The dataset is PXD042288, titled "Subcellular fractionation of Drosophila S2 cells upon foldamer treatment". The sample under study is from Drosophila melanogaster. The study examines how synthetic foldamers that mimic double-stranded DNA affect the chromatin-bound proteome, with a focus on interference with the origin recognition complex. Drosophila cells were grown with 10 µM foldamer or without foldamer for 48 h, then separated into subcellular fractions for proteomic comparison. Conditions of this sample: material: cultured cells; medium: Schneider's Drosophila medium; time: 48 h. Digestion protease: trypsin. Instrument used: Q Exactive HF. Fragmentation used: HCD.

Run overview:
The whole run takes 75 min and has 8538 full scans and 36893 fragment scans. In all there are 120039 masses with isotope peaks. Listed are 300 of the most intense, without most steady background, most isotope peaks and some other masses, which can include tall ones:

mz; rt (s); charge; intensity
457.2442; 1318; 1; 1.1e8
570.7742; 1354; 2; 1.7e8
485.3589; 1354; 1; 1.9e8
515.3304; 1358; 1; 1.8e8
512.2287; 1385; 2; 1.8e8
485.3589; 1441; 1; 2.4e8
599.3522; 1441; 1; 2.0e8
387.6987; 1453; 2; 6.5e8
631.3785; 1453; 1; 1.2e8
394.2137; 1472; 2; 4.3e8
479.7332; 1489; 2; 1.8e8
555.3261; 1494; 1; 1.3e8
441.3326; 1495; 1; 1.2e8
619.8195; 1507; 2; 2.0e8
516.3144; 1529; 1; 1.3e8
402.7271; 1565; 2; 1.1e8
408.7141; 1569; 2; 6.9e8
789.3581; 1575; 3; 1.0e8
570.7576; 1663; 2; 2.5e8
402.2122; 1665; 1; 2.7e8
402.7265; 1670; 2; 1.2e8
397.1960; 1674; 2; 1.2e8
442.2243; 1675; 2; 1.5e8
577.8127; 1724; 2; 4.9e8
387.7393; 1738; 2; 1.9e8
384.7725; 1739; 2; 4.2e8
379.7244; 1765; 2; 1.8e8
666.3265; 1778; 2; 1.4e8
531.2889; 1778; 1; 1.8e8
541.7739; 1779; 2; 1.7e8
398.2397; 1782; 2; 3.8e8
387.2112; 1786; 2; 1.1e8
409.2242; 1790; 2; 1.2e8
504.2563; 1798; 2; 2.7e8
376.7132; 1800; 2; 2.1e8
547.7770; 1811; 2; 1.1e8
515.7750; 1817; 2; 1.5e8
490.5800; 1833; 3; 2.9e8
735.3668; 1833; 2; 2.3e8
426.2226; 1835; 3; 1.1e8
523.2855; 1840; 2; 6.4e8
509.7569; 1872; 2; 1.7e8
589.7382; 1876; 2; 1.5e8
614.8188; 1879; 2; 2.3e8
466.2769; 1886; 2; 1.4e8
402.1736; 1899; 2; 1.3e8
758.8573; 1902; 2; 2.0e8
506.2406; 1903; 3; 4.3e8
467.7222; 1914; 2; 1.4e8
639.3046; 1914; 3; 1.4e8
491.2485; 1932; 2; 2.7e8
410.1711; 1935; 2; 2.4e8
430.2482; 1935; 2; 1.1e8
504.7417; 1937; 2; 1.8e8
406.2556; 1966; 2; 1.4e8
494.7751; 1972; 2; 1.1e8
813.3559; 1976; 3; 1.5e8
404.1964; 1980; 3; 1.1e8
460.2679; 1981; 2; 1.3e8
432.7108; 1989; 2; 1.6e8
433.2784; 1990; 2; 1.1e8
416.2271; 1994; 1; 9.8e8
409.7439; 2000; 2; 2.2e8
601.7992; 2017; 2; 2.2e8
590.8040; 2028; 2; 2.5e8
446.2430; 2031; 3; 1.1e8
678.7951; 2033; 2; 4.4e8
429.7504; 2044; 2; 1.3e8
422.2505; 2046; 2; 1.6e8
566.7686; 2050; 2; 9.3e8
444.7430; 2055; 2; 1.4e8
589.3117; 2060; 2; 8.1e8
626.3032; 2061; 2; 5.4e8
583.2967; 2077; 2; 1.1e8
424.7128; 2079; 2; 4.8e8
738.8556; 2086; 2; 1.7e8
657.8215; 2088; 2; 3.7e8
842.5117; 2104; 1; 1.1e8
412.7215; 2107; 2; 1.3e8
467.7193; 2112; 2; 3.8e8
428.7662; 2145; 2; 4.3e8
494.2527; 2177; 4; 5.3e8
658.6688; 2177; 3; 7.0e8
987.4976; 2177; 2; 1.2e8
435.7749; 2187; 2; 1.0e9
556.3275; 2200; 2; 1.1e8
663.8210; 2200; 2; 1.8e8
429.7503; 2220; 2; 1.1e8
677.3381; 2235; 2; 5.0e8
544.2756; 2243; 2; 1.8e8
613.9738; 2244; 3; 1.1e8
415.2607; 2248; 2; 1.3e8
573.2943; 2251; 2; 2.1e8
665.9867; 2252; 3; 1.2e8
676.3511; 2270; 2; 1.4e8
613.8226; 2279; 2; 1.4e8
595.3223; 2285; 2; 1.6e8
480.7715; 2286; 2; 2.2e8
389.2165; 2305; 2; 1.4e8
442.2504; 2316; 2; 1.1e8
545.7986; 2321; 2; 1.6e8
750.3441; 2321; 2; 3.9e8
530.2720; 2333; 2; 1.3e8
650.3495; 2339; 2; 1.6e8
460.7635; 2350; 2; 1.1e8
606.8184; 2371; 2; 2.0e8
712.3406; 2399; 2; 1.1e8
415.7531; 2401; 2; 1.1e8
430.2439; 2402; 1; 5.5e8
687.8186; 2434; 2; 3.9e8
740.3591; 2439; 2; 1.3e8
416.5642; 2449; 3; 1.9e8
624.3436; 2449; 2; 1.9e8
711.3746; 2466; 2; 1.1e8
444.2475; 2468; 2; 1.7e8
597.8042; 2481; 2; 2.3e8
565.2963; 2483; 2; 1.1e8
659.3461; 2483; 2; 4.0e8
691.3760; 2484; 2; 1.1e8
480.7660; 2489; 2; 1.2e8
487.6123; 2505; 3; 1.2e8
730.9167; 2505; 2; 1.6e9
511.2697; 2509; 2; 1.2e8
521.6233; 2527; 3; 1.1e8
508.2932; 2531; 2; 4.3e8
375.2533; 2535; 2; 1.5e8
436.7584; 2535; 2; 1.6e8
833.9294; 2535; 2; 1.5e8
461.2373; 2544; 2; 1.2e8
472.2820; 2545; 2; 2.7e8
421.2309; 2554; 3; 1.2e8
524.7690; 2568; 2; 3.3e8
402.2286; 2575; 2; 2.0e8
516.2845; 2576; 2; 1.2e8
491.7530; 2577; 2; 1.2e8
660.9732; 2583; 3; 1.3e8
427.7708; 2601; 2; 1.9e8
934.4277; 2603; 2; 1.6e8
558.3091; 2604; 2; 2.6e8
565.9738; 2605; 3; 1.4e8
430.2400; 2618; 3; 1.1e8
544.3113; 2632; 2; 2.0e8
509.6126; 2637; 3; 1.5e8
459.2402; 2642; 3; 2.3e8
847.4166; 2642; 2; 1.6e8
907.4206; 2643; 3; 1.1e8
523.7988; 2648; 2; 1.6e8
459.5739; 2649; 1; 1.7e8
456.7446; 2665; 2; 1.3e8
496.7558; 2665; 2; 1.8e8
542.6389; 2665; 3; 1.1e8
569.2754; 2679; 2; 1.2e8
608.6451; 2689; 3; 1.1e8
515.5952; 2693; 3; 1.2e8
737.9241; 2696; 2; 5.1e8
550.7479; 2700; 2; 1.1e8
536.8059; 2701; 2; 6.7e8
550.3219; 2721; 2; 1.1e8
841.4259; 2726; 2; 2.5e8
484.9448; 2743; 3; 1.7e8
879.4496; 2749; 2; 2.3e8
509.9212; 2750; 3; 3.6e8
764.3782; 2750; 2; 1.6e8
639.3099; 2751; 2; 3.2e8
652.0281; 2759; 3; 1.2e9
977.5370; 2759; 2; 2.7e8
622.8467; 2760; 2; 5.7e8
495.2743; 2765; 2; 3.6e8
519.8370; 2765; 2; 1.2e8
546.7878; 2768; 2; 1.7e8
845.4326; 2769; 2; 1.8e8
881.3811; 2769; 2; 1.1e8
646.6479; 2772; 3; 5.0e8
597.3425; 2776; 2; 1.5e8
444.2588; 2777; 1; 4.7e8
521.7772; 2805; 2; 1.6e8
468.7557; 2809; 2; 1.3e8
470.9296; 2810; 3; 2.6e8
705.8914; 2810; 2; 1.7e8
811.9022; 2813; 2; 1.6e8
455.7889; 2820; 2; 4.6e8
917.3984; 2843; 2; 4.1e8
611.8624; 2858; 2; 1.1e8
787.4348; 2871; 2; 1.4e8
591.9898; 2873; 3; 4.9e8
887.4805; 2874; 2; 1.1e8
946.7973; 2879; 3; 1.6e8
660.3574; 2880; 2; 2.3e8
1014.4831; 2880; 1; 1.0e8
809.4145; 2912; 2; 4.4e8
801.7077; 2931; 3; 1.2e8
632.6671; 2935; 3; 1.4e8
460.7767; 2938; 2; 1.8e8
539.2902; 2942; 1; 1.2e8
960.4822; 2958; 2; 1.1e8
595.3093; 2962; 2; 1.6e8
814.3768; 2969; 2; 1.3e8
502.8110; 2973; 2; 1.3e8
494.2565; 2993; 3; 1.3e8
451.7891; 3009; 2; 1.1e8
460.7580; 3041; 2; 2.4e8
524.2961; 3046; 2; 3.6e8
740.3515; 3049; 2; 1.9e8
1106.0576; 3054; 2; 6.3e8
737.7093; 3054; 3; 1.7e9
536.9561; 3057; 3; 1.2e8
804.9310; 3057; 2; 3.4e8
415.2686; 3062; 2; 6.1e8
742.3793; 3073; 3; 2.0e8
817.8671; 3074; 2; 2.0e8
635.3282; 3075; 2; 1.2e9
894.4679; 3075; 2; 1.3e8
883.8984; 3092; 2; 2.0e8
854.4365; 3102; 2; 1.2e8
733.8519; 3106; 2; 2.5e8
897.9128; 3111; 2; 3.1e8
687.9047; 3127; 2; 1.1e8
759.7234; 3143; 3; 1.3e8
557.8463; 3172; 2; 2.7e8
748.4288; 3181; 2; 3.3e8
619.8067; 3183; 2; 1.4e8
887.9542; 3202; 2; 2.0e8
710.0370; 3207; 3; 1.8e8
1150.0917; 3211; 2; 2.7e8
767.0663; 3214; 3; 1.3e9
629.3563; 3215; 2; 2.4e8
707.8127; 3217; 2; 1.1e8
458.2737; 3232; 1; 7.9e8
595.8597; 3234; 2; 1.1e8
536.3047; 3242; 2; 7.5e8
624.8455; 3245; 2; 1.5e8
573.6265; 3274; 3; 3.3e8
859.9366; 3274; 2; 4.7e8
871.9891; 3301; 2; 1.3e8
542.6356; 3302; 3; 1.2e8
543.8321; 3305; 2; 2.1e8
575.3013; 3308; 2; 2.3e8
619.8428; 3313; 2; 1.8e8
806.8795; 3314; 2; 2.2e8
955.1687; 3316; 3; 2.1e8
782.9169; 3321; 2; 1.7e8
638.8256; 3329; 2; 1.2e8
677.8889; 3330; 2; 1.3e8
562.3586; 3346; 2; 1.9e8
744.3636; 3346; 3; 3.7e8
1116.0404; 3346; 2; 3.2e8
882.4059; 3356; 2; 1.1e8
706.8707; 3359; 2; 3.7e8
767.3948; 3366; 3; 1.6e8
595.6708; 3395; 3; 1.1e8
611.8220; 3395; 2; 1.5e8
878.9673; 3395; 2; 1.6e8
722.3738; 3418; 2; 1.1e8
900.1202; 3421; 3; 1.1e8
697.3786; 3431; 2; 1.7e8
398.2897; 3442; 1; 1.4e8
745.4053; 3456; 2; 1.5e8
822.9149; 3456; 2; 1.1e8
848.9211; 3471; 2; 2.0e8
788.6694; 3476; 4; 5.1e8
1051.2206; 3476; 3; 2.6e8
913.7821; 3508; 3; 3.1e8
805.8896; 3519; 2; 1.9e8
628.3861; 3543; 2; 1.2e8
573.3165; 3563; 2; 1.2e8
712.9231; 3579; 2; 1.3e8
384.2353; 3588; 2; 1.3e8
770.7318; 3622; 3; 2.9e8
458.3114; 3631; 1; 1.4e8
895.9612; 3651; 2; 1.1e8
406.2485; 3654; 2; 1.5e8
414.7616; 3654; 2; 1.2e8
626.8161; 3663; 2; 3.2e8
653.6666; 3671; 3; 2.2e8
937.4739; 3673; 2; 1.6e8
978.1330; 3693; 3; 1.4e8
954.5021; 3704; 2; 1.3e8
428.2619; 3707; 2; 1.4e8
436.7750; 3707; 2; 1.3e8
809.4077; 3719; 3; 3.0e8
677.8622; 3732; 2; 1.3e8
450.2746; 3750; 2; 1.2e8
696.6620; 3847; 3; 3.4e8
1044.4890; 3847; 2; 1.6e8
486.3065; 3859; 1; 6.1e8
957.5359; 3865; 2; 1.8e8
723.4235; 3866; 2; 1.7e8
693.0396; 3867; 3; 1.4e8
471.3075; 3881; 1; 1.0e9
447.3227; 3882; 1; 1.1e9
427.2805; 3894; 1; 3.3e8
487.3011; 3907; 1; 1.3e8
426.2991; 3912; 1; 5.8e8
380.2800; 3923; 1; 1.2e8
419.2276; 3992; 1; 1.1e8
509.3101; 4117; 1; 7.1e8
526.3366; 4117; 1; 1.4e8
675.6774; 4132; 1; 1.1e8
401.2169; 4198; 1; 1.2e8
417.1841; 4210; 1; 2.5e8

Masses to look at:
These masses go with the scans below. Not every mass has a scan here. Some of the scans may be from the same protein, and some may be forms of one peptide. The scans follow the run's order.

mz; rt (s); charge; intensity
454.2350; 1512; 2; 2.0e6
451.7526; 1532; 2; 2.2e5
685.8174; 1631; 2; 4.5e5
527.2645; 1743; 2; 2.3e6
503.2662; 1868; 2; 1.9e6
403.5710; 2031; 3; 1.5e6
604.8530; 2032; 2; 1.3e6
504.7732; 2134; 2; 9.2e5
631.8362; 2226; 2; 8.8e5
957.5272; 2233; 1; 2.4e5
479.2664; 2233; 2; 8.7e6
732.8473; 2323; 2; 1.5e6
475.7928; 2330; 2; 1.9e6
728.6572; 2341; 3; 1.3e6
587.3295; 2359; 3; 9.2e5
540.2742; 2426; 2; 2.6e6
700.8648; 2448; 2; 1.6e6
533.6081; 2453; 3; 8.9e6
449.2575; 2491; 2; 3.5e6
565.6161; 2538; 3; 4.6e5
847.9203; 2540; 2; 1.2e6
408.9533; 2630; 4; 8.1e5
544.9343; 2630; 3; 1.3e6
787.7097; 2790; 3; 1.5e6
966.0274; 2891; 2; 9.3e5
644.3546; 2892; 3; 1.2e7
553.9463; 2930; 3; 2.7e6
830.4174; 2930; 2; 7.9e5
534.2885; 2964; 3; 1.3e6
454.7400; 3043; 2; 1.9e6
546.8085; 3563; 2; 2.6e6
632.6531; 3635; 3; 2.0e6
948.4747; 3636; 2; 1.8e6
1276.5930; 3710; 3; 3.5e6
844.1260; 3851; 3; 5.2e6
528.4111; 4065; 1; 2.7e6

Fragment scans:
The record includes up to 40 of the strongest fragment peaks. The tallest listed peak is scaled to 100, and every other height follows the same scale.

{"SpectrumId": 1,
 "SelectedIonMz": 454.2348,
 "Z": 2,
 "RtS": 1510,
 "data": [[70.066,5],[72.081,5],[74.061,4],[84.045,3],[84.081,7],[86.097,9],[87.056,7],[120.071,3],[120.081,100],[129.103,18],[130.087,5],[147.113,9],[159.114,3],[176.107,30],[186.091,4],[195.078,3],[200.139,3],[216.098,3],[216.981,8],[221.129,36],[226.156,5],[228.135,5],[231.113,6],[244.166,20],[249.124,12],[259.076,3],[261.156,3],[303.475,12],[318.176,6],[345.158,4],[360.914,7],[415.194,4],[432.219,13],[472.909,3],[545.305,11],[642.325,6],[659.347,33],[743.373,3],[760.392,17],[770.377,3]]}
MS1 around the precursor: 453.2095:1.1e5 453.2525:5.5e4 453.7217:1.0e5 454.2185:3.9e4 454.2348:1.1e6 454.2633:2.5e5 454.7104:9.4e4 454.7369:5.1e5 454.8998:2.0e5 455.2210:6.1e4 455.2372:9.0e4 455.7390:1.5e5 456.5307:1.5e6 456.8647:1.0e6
Likeliest peptide: FTNLNGNK (prob. 99%)
Protein: DNA-binding protein modulo (mod, P13469)
Fragment ions: 120.081 is imm F; 221.129 is a2; 659.347 is y6; 129.103 is y1-H2O; 760.392 is y7; 432.219 is y4; 249.124 is b2; 545.305 is y5; 147.113 is y1; 86.097 is imm L/I; 84.081 is imm K-NH3; 87.056 is imm N; 318.176 is y3; 231.113 is b2-H2O; 642.325 is y6-NH3; 228.135 is internal NL; 130.087 is y1-NH3; 415.194 is y4-NH3; 74.061 is imm T; 345.158 is b3-H2O; 200.139 is internal NL-CO; 261.156 is y2; 216.098 is internal TN; 743.373 is y7-NH3

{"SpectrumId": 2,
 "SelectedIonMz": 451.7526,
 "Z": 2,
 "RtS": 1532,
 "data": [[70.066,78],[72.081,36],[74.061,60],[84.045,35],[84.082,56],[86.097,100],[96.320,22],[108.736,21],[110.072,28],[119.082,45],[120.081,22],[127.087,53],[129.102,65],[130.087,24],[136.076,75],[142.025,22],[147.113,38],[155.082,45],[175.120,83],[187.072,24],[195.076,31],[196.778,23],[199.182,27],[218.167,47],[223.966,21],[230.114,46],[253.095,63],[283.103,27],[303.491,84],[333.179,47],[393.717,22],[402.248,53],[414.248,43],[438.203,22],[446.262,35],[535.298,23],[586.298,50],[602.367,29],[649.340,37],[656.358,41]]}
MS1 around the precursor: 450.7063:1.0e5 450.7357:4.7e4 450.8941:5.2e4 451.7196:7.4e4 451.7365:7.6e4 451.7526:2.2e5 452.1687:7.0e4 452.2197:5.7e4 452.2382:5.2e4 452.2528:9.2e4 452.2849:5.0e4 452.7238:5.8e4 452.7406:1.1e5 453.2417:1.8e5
Likeliest peptide: no confident match

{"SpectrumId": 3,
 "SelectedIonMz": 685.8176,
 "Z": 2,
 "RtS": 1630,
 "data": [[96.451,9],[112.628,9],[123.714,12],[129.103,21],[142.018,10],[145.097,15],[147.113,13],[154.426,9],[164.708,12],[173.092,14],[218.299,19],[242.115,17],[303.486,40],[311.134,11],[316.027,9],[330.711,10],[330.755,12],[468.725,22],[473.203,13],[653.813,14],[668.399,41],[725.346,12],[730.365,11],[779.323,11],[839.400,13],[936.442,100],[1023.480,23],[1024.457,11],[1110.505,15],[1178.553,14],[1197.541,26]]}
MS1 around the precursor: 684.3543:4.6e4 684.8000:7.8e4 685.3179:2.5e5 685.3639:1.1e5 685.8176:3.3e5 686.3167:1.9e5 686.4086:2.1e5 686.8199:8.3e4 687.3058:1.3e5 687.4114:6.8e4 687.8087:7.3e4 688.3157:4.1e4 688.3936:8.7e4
Likeliest peptide: no reliable match

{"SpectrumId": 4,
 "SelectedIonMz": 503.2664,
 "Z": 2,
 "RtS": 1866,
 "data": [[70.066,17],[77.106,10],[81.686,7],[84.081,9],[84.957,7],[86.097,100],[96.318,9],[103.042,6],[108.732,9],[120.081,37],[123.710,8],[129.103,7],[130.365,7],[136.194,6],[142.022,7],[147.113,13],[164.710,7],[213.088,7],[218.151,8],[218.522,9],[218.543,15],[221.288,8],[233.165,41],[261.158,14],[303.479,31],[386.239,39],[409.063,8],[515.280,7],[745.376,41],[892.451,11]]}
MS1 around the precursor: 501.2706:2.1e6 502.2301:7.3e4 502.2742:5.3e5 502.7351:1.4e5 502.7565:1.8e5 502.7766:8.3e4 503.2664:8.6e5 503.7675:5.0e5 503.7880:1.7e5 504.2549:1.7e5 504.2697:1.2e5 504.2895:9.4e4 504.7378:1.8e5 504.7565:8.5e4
Likeliest peptide: IFTEEPAAK (prob. 99%)
Protein: J domain-containing protein CG6693 (CG6693, Q9VGR7)
Fragment ions: 86.097 is imm L/I; 233.165 is a2; 745.376 is y7; 386.239 is y4; 120.081 is imm F; 70.066 is imm P; 261.158 is b2; 147.113 is y1; 892.451 is y8; 84.081 is imm K-NH3; 218.151 is y2; 515.280 is y5; 129.103 is y1-H2O

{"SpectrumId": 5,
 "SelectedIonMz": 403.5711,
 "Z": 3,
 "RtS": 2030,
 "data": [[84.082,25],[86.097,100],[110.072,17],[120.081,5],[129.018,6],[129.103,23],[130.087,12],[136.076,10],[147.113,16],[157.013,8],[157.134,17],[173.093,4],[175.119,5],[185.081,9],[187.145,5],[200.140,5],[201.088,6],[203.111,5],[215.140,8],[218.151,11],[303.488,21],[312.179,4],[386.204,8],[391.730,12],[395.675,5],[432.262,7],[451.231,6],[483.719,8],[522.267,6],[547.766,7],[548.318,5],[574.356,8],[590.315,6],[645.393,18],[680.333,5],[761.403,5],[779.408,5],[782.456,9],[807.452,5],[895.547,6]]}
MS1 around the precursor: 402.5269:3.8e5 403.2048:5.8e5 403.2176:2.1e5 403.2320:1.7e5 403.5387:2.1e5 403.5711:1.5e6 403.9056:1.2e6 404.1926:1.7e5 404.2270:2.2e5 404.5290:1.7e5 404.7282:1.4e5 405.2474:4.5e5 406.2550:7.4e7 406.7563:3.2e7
Likeliest peptide: LAELHAASVVAK (prob. 99%)
Protein: FI19804p1 (CG10550-RB, I0E2K0)
Fragment ions: 86.097 is imm L/I; 84.082 is imm K-NH3; 129.103 is y1-H2O; 645.393 is y7; 110.072 is imm H; 157.134 is a2; 147.113 is y1; 130.087 is y1-NH3; 391.730 is y8 2+; 218.151 is y2; 782.456 is y8; 574.356 is y6; 895.547 is y9; 201.088 is internal AE; 451.231 is internal AELH; 200.140 is y2-H2O; 548.318 is y11 2+; 173.093 is internal AE-CO

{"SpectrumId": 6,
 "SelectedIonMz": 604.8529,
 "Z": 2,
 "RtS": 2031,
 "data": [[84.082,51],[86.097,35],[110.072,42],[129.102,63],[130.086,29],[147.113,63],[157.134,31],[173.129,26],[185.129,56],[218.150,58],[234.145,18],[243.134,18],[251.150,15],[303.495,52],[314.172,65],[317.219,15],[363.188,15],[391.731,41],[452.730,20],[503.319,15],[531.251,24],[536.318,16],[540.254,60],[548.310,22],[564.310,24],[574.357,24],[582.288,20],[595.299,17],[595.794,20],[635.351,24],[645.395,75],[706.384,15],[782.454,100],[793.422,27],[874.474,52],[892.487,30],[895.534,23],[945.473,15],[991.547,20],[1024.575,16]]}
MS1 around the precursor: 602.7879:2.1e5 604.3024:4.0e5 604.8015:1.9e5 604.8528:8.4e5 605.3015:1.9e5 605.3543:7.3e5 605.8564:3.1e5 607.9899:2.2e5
The same neutral mass as scan 5, at another charge and at about the same time. The peaks in common include scan 5's y1, y2, y6, y7, y8, y8 2+, y9 and y11 2+.
Likeliest peptide: LAELHAASVVAK (prob. 99%)
Protein: FI19804p1 (CG10550-RB, I0E2K0)
Fragment ions: 782.454 is y8; 645.395 is y7; 314.172 is b3; 129.102 is y1-H2O; 147.113 is y1; 218.150 is y2; 185.129 is b2; 874.474 is b9-H2O; 84.082 is imm K-NH3; 110.072 is imm H; 391.731 is y8 2+; 86.097 is imm L/I; 157.134 is a2; 892.487 is b9; 130.086 is y1-NH3; 793.422 is b8; 635.351 is b6; 564.310 is b5; 574.357 is y6; 895.534 is y9; 548.310 is y11 2+; 991.547 is b10; 243.134 is internal EL; 536.318 is a5; 1024.575 is y10; 706.384 is b7; 251.150 is internal LH; 503.319 is y5; 317.219 is y3

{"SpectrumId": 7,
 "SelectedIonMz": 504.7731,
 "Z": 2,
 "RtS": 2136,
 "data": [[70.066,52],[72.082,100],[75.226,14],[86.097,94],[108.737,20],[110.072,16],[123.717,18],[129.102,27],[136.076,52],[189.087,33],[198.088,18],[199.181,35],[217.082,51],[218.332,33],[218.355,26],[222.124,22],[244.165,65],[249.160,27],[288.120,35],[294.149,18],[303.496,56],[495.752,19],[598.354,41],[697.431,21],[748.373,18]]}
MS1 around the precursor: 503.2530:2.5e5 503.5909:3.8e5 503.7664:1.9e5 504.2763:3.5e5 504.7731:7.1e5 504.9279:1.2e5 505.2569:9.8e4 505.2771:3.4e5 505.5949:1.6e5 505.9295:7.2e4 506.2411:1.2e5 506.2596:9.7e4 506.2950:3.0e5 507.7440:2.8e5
Likeliest peptide: no confident match

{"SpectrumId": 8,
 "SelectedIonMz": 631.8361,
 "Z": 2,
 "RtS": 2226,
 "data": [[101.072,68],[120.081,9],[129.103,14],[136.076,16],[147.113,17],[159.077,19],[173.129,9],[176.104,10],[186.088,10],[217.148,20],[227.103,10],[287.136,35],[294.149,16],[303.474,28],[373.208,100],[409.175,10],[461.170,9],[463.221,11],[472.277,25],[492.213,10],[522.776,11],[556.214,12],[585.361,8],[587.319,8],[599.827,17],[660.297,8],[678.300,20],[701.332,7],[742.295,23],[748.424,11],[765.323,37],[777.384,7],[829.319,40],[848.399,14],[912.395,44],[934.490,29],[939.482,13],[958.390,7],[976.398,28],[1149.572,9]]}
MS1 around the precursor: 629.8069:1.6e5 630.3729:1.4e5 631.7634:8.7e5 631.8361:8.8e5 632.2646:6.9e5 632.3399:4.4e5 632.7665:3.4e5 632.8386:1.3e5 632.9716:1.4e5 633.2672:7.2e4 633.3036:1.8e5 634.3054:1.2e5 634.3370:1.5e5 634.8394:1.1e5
Likeliest peptide: LSQGEYIVPEK (prob. 99%)
Protein: Long-chain-fatty-acid--CoA ligase (ACSL1, Q9VVT8)
Fragment ions: 373.208 is y3; 101.072 is imm Q; 934.490 is y8; 472.277 is y4; 147.113 is y1; 136.076 is imm Y; 129.103 is y1-H2O; 748.424 is y6; 522.776 is y9-H2O 2+; 463.221 is internal GEYI; 1149.572 is y10; 173.129 is a2; 660.297 is b6-H2O; 585.361 is y5

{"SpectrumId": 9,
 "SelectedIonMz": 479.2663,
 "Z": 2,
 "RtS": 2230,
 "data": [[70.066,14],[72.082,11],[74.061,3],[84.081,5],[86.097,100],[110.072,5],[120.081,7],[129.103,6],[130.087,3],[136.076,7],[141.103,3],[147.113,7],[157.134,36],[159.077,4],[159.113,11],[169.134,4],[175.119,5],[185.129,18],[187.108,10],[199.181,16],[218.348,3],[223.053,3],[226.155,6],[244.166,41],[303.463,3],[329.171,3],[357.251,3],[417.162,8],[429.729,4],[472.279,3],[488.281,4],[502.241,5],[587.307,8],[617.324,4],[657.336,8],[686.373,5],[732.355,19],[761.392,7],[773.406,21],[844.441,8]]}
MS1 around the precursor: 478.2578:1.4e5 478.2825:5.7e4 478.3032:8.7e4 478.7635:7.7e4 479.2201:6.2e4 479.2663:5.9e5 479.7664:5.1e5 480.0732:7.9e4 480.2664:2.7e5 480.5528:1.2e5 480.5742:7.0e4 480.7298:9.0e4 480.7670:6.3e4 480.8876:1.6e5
Likeliest peptide: LASVDDIPK (prob. 99%)
Protein: DNA-binding protein modulo (mod, P13469)
Fragment ions: 86.097 is imm L/I; 244.166 is y2; 157.134 is a2; 773.406 is y7; 185.129 is b2; 70.066 is imm P; 159.113 is internal SV-CO; 72.082 is imm V; 187.108 is internal SV; 844.441 is y8; 587.307 is y5; 417.162 is internal SVDD; 147.113 is y1; 226.155 is y2-H2O; 129.103 is y1-H2O; 686.373 is y6; 84.081 is imm K-NH3; 159.077 is internal AS; 130.087 is y1-NH3; 357.251 is y3; 472.279 is y4

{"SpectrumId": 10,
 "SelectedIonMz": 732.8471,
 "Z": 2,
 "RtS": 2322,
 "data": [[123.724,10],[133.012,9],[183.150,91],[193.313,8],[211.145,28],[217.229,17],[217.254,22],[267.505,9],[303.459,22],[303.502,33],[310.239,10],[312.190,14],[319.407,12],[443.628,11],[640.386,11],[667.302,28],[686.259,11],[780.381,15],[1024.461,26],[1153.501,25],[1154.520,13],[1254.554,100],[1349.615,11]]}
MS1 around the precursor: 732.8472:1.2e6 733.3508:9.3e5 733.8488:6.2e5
Likeliest peptide: PITEEDINNYEK (prob. 90%)
Protein: J domain-containing protein CG6693 (CG6693, Q9VGR7)
Fragment ions: 1254.554 is y10; 183.150 is a2; 211.145 is b2; 667.302 is y5; 1024.461 is y8; 1153.501 is y9; 780.381 is y6; 312.190 is b3; 1349.615 is y11-H2O

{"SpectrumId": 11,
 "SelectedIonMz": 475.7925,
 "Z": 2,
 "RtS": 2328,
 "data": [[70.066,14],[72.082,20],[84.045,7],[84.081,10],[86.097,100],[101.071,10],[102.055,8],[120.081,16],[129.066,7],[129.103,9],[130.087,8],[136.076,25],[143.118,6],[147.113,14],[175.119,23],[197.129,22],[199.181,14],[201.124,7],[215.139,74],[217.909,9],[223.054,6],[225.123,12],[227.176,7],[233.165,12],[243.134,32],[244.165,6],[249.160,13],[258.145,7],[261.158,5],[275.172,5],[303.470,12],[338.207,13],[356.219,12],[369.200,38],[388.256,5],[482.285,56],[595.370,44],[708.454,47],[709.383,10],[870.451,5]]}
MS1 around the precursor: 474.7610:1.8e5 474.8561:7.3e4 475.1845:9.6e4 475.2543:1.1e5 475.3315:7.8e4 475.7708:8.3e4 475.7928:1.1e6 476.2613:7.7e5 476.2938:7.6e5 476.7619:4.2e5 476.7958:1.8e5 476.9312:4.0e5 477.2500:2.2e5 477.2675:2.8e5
Likeliest peptide: EILLLGHR (prob. 99%)
Protein: Cytoplasmic phosphatidylinositol transfer protein 1 (rdgBbeta, Q9U9P7)
Fragment ions: 86.097 is imm L/I; 215.139 is a2; 482.285 is y4; 708.454 is y6; 595.370 is y5; 369.200 is y3; 243.134 is b2; 175.119 is y1; 199.181 is internal IL-CO; 338.207 is b3-H2O; 356.219 is b3; 225.123 is b2-H2O; 102.055 is a1; 84.045 is imm E-H2O; 227.176 is internal IL

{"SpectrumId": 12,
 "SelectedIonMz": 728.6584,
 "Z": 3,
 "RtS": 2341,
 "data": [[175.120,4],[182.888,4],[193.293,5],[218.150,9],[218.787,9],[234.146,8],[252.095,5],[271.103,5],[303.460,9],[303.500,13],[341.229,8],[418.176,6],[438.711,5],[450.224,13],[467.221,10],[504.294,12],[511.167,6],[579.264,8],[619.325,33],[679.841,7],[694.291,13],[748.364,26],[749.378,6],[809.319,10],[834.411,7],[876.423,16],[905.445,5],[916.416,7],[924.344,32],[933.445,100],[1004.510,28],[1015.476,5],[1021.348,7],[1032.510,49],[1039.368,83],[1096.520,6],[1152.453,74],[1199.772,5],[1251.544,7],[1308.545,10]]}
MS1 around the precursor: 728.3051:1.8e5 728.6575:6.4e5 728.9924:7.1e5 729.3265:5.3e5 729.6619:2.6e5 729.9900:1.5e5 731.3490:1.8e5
Likeliest peptide: RALYDEQGVIDDDDESESK (prob. 99%)
Protein: J domain-containing protein CG6693 (CG6693, Q9VGR7)
Fragment ions: 933.445 is b8; 1039.368 is y9; 1152.453 is y10; 1032.510 is b9; 619.325 is b5; 924.344 is y8; 748.364 is b6; 876.423 is b7; 450.224 is y4; 694.291 is y6; 504.294 is b4; 809.319 is y7; 1308.545 is y12; 467.221 is b8 2+; 341.229 is b3; 579.264 is y5; 234.146 is y2; 916.416 is b8-NH3; 905.445 is a8; 1015.476 is b9-NH3; 438.711 is b7 2+

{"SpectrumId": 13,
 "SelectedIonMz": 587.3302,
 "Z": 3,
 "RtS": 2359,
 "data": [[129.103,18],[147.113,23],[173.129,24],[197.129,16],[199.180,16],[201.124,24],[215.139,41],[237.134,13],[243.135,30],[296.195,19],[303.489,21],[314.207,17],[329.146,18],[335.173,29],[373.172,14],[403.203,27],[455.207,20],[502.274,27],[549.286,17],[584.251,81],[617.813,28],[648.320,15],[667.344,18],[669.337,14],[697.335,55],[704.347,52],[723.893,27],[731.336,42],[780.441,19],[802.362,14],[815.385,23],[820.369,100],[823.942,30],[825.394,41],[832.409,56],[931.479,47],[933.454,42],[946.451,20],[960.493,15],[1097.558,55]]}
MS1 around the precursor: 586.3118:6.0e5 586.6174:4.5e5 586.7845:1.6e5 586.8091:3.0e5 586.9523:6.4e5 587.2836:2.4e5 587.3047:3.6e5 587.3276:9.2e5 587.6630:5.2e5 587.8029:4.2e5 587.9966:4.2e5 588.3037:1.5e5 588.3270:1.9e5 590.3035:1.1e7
Likeliest peptide: LSLLVHPDRVPEEQK (prob. 99%)
Protein: J domain-containing protein CG6693 (CG6693, Q9VGR7)
Fragment ions: 1097.558 is y9; 823.942 is y14 2+; 617.813 is y10 2+; 723.893 is y12 2+; 173.129 is a2; 201.124 is b2; 147.113 is y1; 296.195 is b3-H2O; 780.441 is y13 2+; 129.103 is y1-H2O; 667.344 is y11 2+; 549.286 is y9 2+; 314.207 is b3

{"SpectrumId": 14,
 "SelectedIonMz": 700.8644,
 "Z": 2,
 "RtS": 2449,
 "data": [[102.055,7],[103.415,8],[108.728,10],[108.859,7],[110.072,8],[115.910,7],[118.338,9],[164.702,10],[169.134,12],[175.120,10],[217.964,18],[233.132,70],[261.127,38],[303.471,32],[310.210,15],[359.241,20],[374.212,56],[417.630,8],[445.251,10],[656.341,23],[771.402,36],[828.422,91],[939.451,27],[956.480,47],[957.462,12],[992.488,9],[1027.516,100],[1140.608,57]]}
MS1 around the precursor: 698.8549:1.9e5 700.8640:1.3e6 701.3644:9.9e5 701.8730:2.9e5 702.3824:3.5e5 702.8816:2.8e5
Likeliest peptide: M[Oxidation]ILAQGPEADAIR (prob. 99%)
Protein: FI19804p1 (CG10550-RB, I0E2K0)
Fragment ions: 1027.516 is y10; 828.422 is y8; 233.132 is a2; 1140.608 is y11; 374.212 is b3; 956.480 is y9; 261.127 is b2; 771.402 is y7; 939.451 is y9-NH3; 656.341 is y6-H2O; 359.241 is y3; 445.251 is b4; 175.120 is y1; 102.055 is imm E

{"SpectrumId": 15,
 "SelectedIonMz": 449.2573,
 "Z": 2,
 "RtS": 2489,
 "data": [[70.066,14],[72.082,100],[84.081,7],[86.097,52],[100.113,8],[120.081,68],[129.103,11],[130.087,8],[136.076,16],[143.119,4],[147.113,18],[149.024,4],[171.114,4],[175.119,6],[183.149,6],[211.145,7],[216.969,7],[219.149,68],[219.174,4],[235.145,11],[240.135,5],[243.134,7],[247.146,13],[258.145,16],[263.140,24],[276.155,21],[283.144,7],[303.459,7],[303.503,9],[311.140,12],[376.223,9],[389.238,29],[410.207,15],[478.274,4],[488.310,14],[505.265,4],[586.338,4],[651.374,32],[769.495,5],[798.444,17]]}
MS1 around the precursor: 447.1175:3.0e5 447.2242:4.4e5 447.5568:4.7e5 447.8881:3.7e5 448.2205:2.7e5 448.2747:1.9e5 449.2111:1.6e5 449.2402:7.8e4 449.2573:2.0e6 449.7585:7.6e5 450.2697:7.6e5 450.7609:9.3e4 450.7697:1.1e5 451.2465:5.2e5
Likeliest peptide: VFYVIEK (prob. 99%)
Protein: Cytoplasmic phosphatidylinositol transfer protein 1 (rdgBbeta, Q9U9P7)
Fragment ions: 72.082 is imm V; 120.081 is imm F; 219.149 is a2; 86.097 is imm L/I; 651.374 is y5; 389.238 is y3; 263.140 is internal YV; 276.155 is y2; 147.113 is y1; 798.444 is y6; 258.145 is y2-H2O; 136.076 is imm Y; 410.207 is b3; 488.310 is y4; 247.146 is b2; 311.140 is internal FY; 129.103 is y1-H2O; 235.145 is internal YV-CO; 376.223 is internal YVI; 130.087 is y1-NH3; 243.134 is internal IE; 283.144 is internal FY-CO; 84.081 is imm K-NH3; 505.265 is internal YVIE

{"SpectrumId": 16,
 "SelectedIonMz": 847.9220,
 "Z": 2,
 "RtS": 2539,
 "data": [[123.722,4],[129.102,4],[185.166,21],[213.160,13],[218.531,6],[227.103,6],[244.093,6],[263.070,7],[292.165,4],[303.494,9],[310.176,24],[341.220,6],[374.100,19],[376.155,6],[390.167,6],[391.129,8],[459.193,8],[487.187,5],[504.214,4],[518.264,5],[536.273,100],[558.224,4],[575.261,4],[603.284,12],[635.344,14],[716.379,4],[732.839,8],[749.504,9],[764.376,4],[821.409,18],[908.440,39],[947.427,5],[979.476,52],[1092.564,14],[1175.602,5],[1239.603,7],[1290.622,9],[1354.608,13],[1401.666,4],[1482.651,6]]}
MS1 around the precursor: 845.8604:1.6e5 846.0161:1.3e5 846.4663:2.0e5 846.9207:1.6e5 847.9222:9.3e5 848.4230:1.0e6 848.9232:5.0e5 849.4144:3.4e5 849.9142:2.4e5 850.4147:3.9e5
Likeliest peptide: IVQDM[Oxidation]IASGEVPEYK (prob. 99%)
Protein: J domain-containing protein CG6693 (CG6693, Q9VGR7)
Fragment ions: 536.273 is y4; 979.476 is y9; 908.440 is y8; 310.176 is y2; 185.166 is a2; 821.409 is y7; 635.344 is y5; 1092.564 is y10; 1354.608 is y12; 213.160 is b2; 603.284 is b5; 1290.622 is y12-CH4SO; 391.129 is internal QDM[Oxidation]; 732.839 is y13-H2O 2+; 263.070 is internal DM[Oxidation]; 1239.603 is y11; 390.167 is internal PEY; 244.093 is internal QD; 376.155 is internal DM[Oxidation]I; 227.103 is internal PE; 341.220 is b3; 518.264 is y4-H2O; 1175.602 is y11-CH4SO; 504.214 is internal QDM[Oxidation]I; 129.102 is y1-H2O; 764.376 is y6; 292.165 is y2-H2O

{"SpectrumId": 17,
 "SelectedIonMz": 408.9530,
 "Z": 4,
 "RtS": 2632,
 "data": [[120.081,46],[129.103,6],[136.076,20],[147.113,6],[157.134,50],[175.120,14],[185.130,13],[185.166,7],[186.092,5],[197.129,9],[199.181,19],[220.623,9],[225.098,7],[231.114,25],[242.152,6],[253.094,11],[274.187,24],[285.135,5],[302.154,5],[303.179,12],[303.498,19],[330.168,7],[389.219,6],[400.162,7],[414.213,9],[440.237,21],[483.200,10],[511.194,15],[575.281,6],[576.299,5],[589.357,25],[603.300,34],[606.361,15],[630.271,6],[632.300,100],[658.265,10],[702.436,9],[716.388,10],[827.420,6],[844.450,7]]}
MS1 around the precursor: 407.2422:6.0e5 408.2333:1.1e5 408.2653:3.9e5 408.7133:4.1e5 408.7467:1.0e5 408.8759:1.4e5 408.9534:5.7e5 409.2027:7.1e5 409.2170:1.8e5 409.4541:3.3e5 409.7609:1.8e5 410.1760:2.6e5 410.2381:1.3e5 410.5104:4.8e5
Likeliest peptide: EFDHFIQIYHQR (prob. 99%)
Protein: FI19804p1 (CG10550-RB, I0E2K0)
Fragment ions: 120.081 is imm F; 603.300 is y4; 440.237 is y3; 136.076 is imm Y; 511.194 is b4-H2O; 175.120 is y1; 303.179 is y2; 658.265 is b5-H2O; 716.388 is y5; 414.213 is y6-NH3 2+; 220.623 is y3 2+; 400.162 is internal FDH; 844.450 is y6; 389.219 is internal FIQ; 827.420 is y6-NH3; 302.154 is y4 2+

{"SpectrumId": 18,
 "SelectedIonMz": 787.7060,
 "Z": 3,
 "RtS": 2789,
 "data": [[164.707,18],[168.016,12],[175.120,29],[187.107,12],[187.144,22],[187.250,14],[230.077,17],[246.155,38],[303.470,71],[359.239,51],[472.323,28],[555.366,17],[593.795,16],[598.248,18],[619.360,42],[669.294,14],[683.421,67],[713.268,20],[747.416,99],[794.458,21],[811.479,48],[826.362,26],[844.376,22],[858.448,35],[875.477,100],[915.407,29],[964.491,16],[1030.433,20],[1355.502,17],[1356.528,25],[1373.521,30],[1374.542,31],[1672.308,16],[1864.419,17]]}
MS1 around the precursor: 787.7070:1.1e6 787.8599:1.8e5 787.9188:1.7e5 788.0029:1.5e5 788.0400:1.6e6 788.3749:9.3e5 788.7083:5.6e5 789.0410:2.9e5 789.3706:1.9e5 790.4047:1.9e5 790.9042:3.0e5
Likeliest peptide: EKDDQDLADNGGDLQQM[Oxidation]ILAR (prob. 99%)
Protein: J domain-containing protein CG6693 (CG6693, Q9VGR7)
Fragment ions: 875.477 is y7; 747.416 is y6; 683.421 is y6-CH4SO; 359.239 is y3; 811.479 is y7-CH4SO; 619.360 is y5; 246.155 is y2; 858.448 is y7-NH3; 1373.521 is b13; 175.120 is y1; 915.407 is b8; 472.323 is y4; 826.362 is b7-H2O; 1356.528 is b13-NH3; 844.376 is b7; 1030.433 is b9; 713.268 is b6-H2O; 598.248 is b5-H2O; 230.077 is internal DN

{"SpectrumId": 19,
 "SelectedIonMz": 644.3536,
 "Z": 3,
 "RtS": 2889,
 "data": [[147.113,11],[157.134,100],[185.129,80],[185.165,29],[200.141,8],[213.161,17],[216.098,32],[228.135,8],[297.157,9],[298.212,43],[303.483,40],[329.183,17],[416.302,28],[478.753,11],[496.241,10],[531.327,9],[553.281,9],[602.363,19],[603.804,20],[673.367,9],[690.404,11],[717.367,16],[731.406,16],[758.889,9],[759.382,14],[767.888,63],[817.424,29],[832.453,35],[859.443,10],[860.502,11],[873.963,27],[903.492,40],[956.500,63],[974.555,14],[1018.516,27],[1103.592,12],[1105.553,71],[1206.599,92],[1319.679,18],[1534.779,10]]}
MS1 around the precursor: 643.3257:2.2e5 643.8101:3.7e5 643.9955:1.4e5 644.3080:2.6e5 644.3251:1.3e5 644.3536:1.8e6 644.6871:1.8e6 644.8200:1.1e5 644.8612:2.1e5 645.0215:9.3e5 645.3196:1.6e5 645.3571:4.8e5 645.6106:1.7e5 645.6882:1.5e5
Likeliest peptide: AILVTNLTSDATEADLRK (prob. 99%)
Protein: DNA-binding protein modulo (mod, P13469)
Fragment ions: 157.134 is a2; 1206.599 is y11; 185.129 is b2; 1105.553 is y10; 767.888 is y14 2+; 298.212 is b3; 903.492 is y8; 832.453 is y7; 216.098 is internal TN; 185.165 is internal LV-CO; 817.424 is y15 2+; 416.302 is y3; 873.963 is y16 2+; 1018.516 is y9; 603.804 is y11 2+; 602.363 is y5; 1319.679 is y12; 329.183 is internal TNL; 213.161 is internal LV; 731.406 is y6; 717.367 is y13 2+; 759.382 is y14-NH3 2+; 147.113 is y1; 1534.779 is y14; 553.281 is y10 2+; 531.327 is y4; 758.889 is y14-H2O 2+; 200.141 is y3-NH3 2+; 228.135 is internal NL

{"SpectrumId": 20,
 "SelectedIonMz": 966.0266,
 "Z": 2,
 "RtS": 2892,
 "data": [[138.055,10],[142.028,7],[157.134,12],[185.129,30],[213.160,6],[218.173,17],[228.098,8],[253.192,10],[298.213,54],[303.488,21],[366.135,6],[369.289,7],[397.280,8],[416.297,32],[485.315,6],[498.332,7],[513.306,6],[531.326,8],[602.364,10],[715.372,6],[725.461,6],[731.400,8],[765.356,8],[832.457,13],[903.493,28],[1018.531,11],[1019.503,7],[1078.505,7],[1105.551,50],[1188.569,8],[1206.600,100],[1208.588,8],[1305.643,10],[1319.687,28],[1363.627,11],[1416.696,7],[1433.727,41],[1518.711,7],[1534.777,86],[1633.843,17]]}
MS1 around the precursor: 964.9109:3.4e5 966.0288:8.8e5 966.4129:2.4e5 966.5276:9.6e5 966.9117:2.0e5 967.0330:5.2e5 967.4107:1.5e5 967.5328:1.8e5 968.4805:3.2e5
Same neutral mass as scan 19, at another charge and at about the same time. The peaks in common include scan 19's y6, y7, y8, y9, y10, y11, y12 and y14.
Likeliest peptide: AILVTNLTSDATEADLRK (prob. 99%)
Protein: DNA-binding protein modulo (mod, P13469)
Fragment ions: 1206.600 is y11; 1534.777 is y14; 298.213 is b3; 1105.551 is y10; 1433.727 is y13; 416.297 is y3; 185.129 is b2; 1319.687 is y12; 903.493 is y8; 1633.843 is y15; 832.457 is y7; 157.134 is a2; 1018.531 is y9; 602.364 is y5; 397.280 is b4; 531.326 is y4; 731.400 is y6; 369.289 is a4; 1416.696 is y13-NH3; 498.332 is b5; 213.160 is internal LV; 725.461 is b7

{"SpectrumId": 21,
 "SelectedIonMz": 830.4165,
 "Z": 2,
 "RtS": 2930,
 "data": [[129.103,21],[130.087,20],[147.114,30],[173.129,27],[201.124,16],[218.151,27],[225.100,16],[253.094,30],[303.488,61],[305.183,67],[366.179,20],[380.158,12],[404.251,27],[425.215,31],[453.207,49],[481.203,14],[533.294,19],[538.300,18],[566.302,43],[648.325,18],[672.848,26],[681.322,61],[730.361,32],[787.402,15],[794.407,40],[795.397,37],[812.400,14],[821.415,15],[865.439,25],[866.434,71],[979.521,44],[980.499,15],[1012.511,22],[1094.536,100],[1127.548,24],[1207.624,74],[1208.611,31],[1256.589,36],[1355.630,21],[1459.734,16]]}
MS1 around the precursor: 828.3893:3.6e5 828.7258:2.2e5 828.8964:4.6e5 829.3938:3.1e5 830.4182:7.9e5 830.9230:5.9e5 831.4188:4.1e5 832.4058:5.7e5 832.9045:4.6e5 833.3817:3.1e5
Likeliest peptide: TVDHLDIAFDEVSAK (prob. 99%)
Protein: Cytoplasmic phosphatidylinositol transfer protein 1 (rdgBbeta, Q9U9P7)
Fragment ions: 1094.536 is y10; 1207.624 is y11; 866.434 is y8; 305.183 is y3; 681.322 is b6; 453.207 is b4; 979.521 is y9; 566.302 is b5; 794.407 is b7; 795.397 is y7; 1256.589 is b11; 730.361 is y13 2+; 425.215 is a4; 147.114 is y1; 253.094 is internal DH; 218.151 is y2; 404.251 is y4; 173.129 is a2; 672.848 is y12 2+; 865.439 is b8; 1127.548 is b10; 1012.511 is b9; 129.103 is y1-H2O; 1355.630 is b12; 366.179 is internal DHL; 130.087 is y1-NH3; 533.294 is y5; 538.300 is a5; 648.325 is y6; 201.124 is b2; 225.100 is internal DH-CO; 1459.734 is y13; 821.415 is p-H2O 2+; 481.203 is internal DHLD

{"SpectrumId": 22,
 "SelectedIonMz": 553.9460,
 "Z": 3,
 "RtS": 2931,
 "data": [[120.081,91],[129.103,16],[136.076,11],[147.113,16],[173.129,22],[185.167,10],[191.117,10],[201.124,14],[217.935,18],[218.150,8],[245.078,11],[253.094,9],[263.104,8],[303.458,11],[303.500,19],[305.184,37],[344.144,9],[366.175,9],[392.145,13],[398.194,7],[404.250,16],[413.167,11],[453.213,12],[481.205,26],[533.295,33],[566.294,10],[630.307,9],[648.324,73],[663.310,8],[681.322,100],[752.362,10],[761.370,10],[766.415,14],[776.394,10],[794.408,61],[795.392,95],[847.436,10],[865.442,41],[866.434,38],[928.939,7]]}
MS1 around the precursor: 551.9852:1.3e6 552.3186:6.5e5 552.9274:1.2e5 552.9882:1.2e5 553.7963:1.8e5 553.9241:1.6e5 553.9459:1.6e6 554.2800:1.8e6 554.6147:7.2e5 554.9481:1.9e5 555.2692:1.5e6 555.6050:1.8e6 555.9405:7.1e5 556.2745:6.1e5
Same neutral mass as scan 21, in a different charge state and at about the same time. The peaks in common include that scan's y1, y2, y3, y4, y5, y6, y7 and y8.
Likeliest peptide: TVDHLDIAFDEVSAK (prob. 99%)
Protein: Cytoplasmic phosphatidylinositol transfer protein 1 (rdgBbeta, Q9U9P7)
Fragment ions: 681.322 is b6; 795.392 is y7; 120.081 is imm F; 648.324 is y6; 794.408 is b7; 865.442 is b8; 866.434 is y8; 305.184 is y3; 533.295 is y5; 481.205 is internal DHLD; 173.129 is a2; 404.250 is y4; 129.103 is y1-H2O; 147.113 is y1; 766.415 is a7; 201.124 is b2; 392.145 is internal FDE; 453.213 is b4; 245.078 is internal DE; 776.394 is b7-H2O; 566.294 is b5; 847.436 is b8-H2O; 344.144 is internal DEV; 366.175 is internal DHL; 630.307 is y6-H2O; 253.094 is internal DH; 218.150 is y2; 263.104 is internal FD; 663.310 is b6-H2O; 398.194 is y7 2+

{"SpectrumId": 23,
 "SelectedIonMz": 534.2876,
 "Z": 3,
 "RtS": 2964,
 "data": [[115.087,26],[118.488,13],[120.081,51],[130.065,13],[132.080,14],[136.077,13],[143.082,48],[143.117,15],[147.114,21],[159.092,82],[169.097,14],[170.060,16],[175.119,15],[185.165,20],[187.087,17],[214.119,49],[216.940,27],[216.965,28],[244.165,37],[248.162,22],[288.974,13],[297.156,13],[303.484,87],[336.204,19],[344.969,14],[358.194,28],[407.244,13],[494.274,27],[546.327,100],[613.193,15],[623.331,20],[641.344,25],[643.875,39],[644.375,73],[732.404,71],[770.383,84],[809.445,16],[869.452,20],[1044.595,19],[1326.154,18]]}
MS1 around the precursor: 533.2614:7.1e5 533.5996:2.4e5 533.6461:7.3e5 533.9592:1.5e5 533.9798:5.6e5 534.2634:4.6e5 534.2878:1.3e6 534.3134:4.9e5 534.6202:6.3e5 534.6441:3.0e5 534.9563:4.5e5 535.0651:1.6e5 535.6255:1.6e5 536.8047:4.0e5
Likeliest peptide: VVHASFEVWGLQTK (prob. 99%)
Protein: Cytoplasmic phosphatidylinositol transfer protein 1 (rdgBbeta, Q9U9P7)
Fragment ions: 546.327 is y5; 770.383 is b7; 159.092 is imm W; 732.404 is y6; 120.081 is imm F; 358.194 is y6-NH3 2+; 494.274 is b5; 641.344 is b6; 248.162 is y2; 147.114 is y1; 869.452 is b8; 623.331 is b6-H2O; 336.204 is b3; 407.244 is b4

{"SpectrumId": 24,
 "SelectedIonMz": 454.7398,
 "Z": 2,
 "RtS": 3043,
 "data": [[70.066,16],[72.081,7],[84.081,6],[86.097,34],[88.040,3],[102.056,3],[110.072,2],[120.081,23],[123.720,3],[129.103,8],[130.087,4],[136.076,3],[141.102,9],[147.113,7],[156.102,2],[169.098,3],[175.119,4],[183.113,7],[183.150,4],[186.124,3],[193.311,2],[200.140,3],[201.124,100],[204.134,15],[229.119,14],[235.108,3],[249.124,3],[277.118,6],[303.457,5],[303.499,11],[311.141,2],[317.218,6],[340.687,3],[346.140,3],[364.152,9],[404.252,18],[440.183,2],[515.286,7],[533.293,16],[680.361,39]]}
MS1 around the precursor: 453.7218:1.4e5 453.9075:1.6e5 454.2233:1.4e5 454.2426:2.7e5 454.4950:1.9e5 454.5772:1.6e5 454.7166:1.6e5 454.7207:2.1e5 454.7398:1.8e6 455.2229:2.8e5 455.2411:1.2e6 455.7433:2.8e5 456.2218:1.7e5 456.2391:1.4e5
Likeliest peptide: DLFESLGK (prob. 99%)
Protein: FI19804p1 (CG10550-RB, I0E2K0)
Fragment ions: 201.124 is a2; 680.361 is y6; 86.097 is imm L/I; 120.081 is imm F; 404.252 is y4; 533.293 is y5; 204.134 is y2; 229.119 is b2; 364.152 is internal FES; 129.103 is y1-H2O; 515.286 is y5-H2O; 147.113 is y1; 317.218 is y3; 277.118 is internal FE; 84.081 is imm K-NH3; 130.087 is y1-NH3; 249.124 is internal FE-CO; 88.040 is a1; 186.124 is y2-H2O; 102.056 is imm E; 346.140 is internal FES-H2O; 340.687 is y6 2+

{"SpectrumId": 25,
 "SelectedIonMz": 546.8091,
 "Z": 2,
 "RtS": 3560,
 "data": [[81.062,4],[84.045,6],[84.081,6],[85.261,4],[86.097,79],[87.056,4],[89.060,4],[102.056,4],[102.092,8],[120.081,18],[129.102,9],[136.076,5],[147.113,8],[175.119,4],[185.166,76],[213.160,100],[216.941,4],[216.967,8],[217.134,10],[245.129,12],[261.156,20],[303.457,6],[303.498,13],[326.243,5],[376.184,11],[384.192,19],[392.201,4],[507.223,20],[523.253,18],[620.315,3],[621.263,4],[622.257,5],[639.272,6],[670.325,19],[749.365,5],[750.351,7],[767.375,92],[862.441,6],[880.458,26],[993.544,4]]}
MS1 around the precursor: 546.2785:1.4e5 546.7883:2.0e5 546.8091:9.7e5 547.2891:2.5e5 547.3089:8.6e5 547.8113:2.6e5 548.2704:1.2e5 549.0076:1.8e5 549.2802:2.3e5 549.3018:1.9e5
Likeliest peptide: VLLPFFDNK (prob. 99%)
Protein: FI19804p1 (CG10550-RB, I0E2K0)
Fragment ions: 213.160 is b2; 767.375 is y6; 86.097 is imm L/I; 185.166 is a2; 880.458 is y7; 261.156 is y2; 507.223 is internal PFFD; 670.325 is y5; 384.192 is y6 2+; 120.081 is imm F; 523.253 is y4; 245.129 is internal PF; 376.184 is y3; 217.134 is internal PF-CO; 129.102 is y1-H2O; 147.113 is y1; 750.351 is y6-NH3; 84.081 is imm K-NH3; 862.441 is y7-H2O; 749.365 is y6-H2O; 326.243 is b3; 993.544 is y8; 87.056 is imm N; 392.201 is internal PFF

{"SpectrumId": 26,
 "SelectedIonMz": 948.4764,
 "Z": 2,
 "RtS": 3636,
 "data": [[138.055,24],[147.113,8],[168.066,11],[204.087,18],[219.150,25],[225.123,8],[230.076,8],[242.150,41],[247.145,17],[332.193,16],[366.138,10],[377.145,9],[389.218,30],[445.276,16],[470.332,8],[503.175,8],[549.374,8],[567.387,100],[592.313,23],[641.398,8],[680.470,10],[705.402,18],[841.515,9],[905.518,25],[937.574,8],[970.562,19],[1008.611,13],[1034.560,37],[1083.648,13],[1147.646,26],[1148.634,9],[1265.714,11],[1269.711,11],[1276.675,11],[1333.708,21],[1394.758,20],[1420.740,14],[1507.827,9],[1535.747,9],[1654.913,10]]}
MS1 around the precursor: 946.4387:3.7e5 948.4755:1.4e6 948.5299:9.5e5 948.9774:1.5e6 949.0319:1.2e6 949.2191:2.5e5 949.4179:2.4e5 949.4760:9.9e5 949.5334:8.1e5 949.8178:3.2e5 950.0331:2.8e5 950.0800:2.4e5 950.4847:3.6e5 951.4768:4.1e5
Likeliest peptide: VFNDSGEIESIIM[Oxidation]LGQK (prob. 99%)
Protein: DNA-binding protein modulo (mod, P13469)
Fragment ions: 1034.560 is y9; 1147.646 is y10; 219.150 is a2; 905.518 is y8; 592.313 is y5; 1333.708 is y12; 970.562 is y9-CH4SO; 705.402 is y6; 247.145 is b2; 332.193 is y3; 445.276 is y4; 1420.740 is y13; 1083.648 is y10-CH4SO; 1269.711 is y12-CH4SO; 1276.675 is y11; 841.515 is y8-CH4SO; 377.145 is internal FND; 1535.747 is y14; 641.398 is y6-CH4SO; 147.113 is y1

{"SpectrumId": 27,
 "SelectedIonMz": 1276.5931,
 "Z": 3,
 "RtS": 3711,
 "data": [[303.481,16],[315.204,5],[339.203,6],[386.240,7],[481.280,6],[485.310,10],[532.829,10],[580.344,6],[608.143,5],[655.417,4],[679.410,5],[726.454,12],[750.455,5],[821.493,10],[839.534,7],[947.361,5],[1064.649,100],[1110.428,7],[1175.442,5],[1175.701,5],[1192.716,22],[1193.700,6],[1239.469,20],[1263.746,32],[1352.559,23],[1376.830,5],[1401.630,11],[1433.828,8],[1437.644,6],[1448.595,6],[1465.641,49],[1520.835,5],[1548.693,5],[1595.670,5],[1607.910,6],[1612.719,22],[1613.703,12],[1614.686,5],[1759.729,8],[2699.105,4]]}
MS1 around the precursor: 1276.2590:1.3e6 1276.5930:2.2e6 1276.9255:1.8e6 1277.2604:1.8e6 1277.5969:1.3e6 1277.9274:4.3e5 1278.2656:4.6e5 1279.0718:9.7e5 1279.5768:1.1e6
Likeliest peptide: no peptide assigned

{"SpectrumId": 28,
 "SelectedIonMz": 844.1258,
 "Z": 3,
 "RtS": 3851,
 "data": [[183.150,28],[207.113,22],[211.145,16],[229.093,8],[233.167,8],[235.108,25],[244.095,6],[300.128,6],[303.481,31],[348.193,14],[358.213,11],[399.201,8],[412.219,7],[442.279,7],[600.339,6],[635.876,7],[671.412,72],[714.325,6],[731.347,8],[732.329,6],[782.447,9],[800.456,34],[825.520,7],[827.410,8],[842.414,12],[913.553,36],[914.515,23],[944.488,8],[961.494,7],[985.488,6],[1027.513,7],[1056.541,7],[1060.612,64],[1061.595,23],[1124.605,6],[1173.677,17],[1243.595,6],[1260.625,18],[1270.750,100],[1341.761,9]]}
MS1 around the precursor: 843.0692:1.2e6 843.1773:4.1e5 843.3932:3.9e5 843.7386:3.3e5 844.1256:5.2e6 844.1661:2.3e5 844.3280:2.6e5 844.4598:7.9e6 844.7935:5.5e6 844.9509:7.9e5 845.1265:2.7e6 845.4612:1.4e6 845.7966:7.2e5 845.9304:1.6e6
Likeliest peptide: SFLANESIVNNAPIFIEPNSLLK (prob. 90%)
Protein: DNA-binding protein modulo (mod, P13469)
Fragment ions: 1270.750 is y11; 671.412 is y6; 1060.612 is y9; 913.553 is y8; 800.456 is y7; 183.150 is internal PI-CO; 235.108 is b2; 207.113 is a2; 1260.625 is b12; 1173.677 is y10; 211.145 is internal PI; 348.193 is b3; 358.213 is internal PIF; 1341.761 is y12; 782.447 is y7-H2O; 399.201 is internal VNNA; 731.347 is b7-H2O; 229.093 is internal NN; 944.488 is b9-NH3; 961.494 is b9; 635.876 is y11 2+; 412.219 is internal PNSL; 732.329 is b7-NH3; 300.128 is internal NNA; 1243.595 is b12-NH3; 600.339 is internal PIFIE; 244.095 is internal NE

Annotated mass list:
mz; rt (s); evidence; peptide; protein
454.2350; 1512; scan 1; FTNLNGNK; mod
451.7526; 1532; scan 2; unknown; -
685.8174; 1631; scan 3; unknown; -
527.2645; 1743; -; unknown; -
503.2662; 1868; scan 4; IFTEEPAAK; CG6693
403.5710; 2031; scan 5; LAELHAASVVAK; FI19804p1 (I0E2K0)
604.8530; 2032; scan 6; LAELHAASVVAK; FI19804p1 (I0E2K0)
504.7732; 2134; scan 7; unknown; -
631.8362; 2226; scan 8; LSQGEYIVPEK; ACSL1
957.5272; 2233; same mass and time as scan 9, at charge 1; LASVDDIPK; mod
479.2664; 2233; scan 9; LASVDDIPK; mod
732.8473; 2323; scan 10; PITEEDINNYEK; CG6693
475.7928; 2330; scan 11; EILLLGHR; rdgBbeta
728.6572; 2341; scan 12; RALYDEQGVIDDDDESESK; CG6693
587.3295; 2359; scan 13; LSLLVHPDRVPEEQK; CG6693
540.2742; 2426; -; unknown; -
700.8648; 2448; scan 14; M[Oxidation]ILAQGPEADAIR; FI19804p1 (I0E2K0)
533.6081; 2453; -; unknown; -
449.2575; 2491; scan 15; VFYVIEK; rdgBbeta
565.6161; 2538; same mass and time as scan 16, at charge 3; IVQDM[Oxidation]IASGEVPEYK; CG6693
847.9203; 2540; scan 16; IVQDM[Oxidation]IASGEVPEYK; CG6693
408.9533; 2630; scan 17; EFDHFIQIYHQR; FI19804p1 (I0E2K0)
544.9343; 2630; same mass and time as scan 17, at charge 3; EFDHFIQIYHQR; FI19804p1 (I0E2K0)
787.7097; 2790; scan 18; EKDDQDLADNGGDLQQM[Oxidation]ILAR; CG6693
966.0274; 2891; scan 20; AILVTNLTSDATEADLRK; mod
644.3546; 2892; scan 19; AILVTNLTSDATEADLRK; mod
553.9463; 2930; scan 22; TVDHLDIAFDEVSAK; rdgBbeta
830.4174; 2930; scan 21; TVDHLDIAFDEVSAK; rdgBbeta
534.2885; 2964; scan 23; VVHASFEVWGLQTK; rdgBbeta
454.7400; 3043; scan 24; DLFESLGK; FI19804p1 (I0E2K0)
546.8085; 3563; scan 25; VLLPFFDNK; FI19804p1 (I0E2K0)
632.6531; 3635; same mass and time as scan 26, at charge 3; VFNDSGEIESIIM[Oxidation]LGQK; mod
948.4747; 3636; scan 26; VFNDSGEIESIIM[Oxidation]LGQK; mod
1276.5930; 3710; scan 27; unknown; -
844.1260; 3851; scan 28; SFLANESIVNNAPIFIEPNSLLK; mod
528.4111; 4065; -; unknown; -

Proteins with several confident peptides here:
- Scans 1, 9, 19, 20, 26 and 28: 5 peptides of DNA-binding protein modulo (mod, P13469). These scans cover residues 207-214, 302-310, 421-455 and 469-491 of its 542 residues.
- Scans 4, 10, 12, 13, 16 and 18: 6 peptides of J domain-containing protein CG6693 (CG6693, Q9VGR7). These scans cover residues 38-52, 75-93, 107-118, 162-185 and 213-233 of its 299 residues.
- Scans 5, 6, 14, 17, 24 and 25: 5 peptides of FI19804p1 (CG10550-RB, I0E2K0). These scans cover residues 197-208, 229-236, 341-352, 406-418 and 433-441 of its 447 residues.
- Scans 11, 15, 21, 22 and 23: 4 peptides of Cytoplasmic phosphatidylinositol transfer protein 1 (rdgBbeta, Q9U9P7). These scans cover residues 80-86, 136-150, 188-201 and 212-219 of its 273 residues.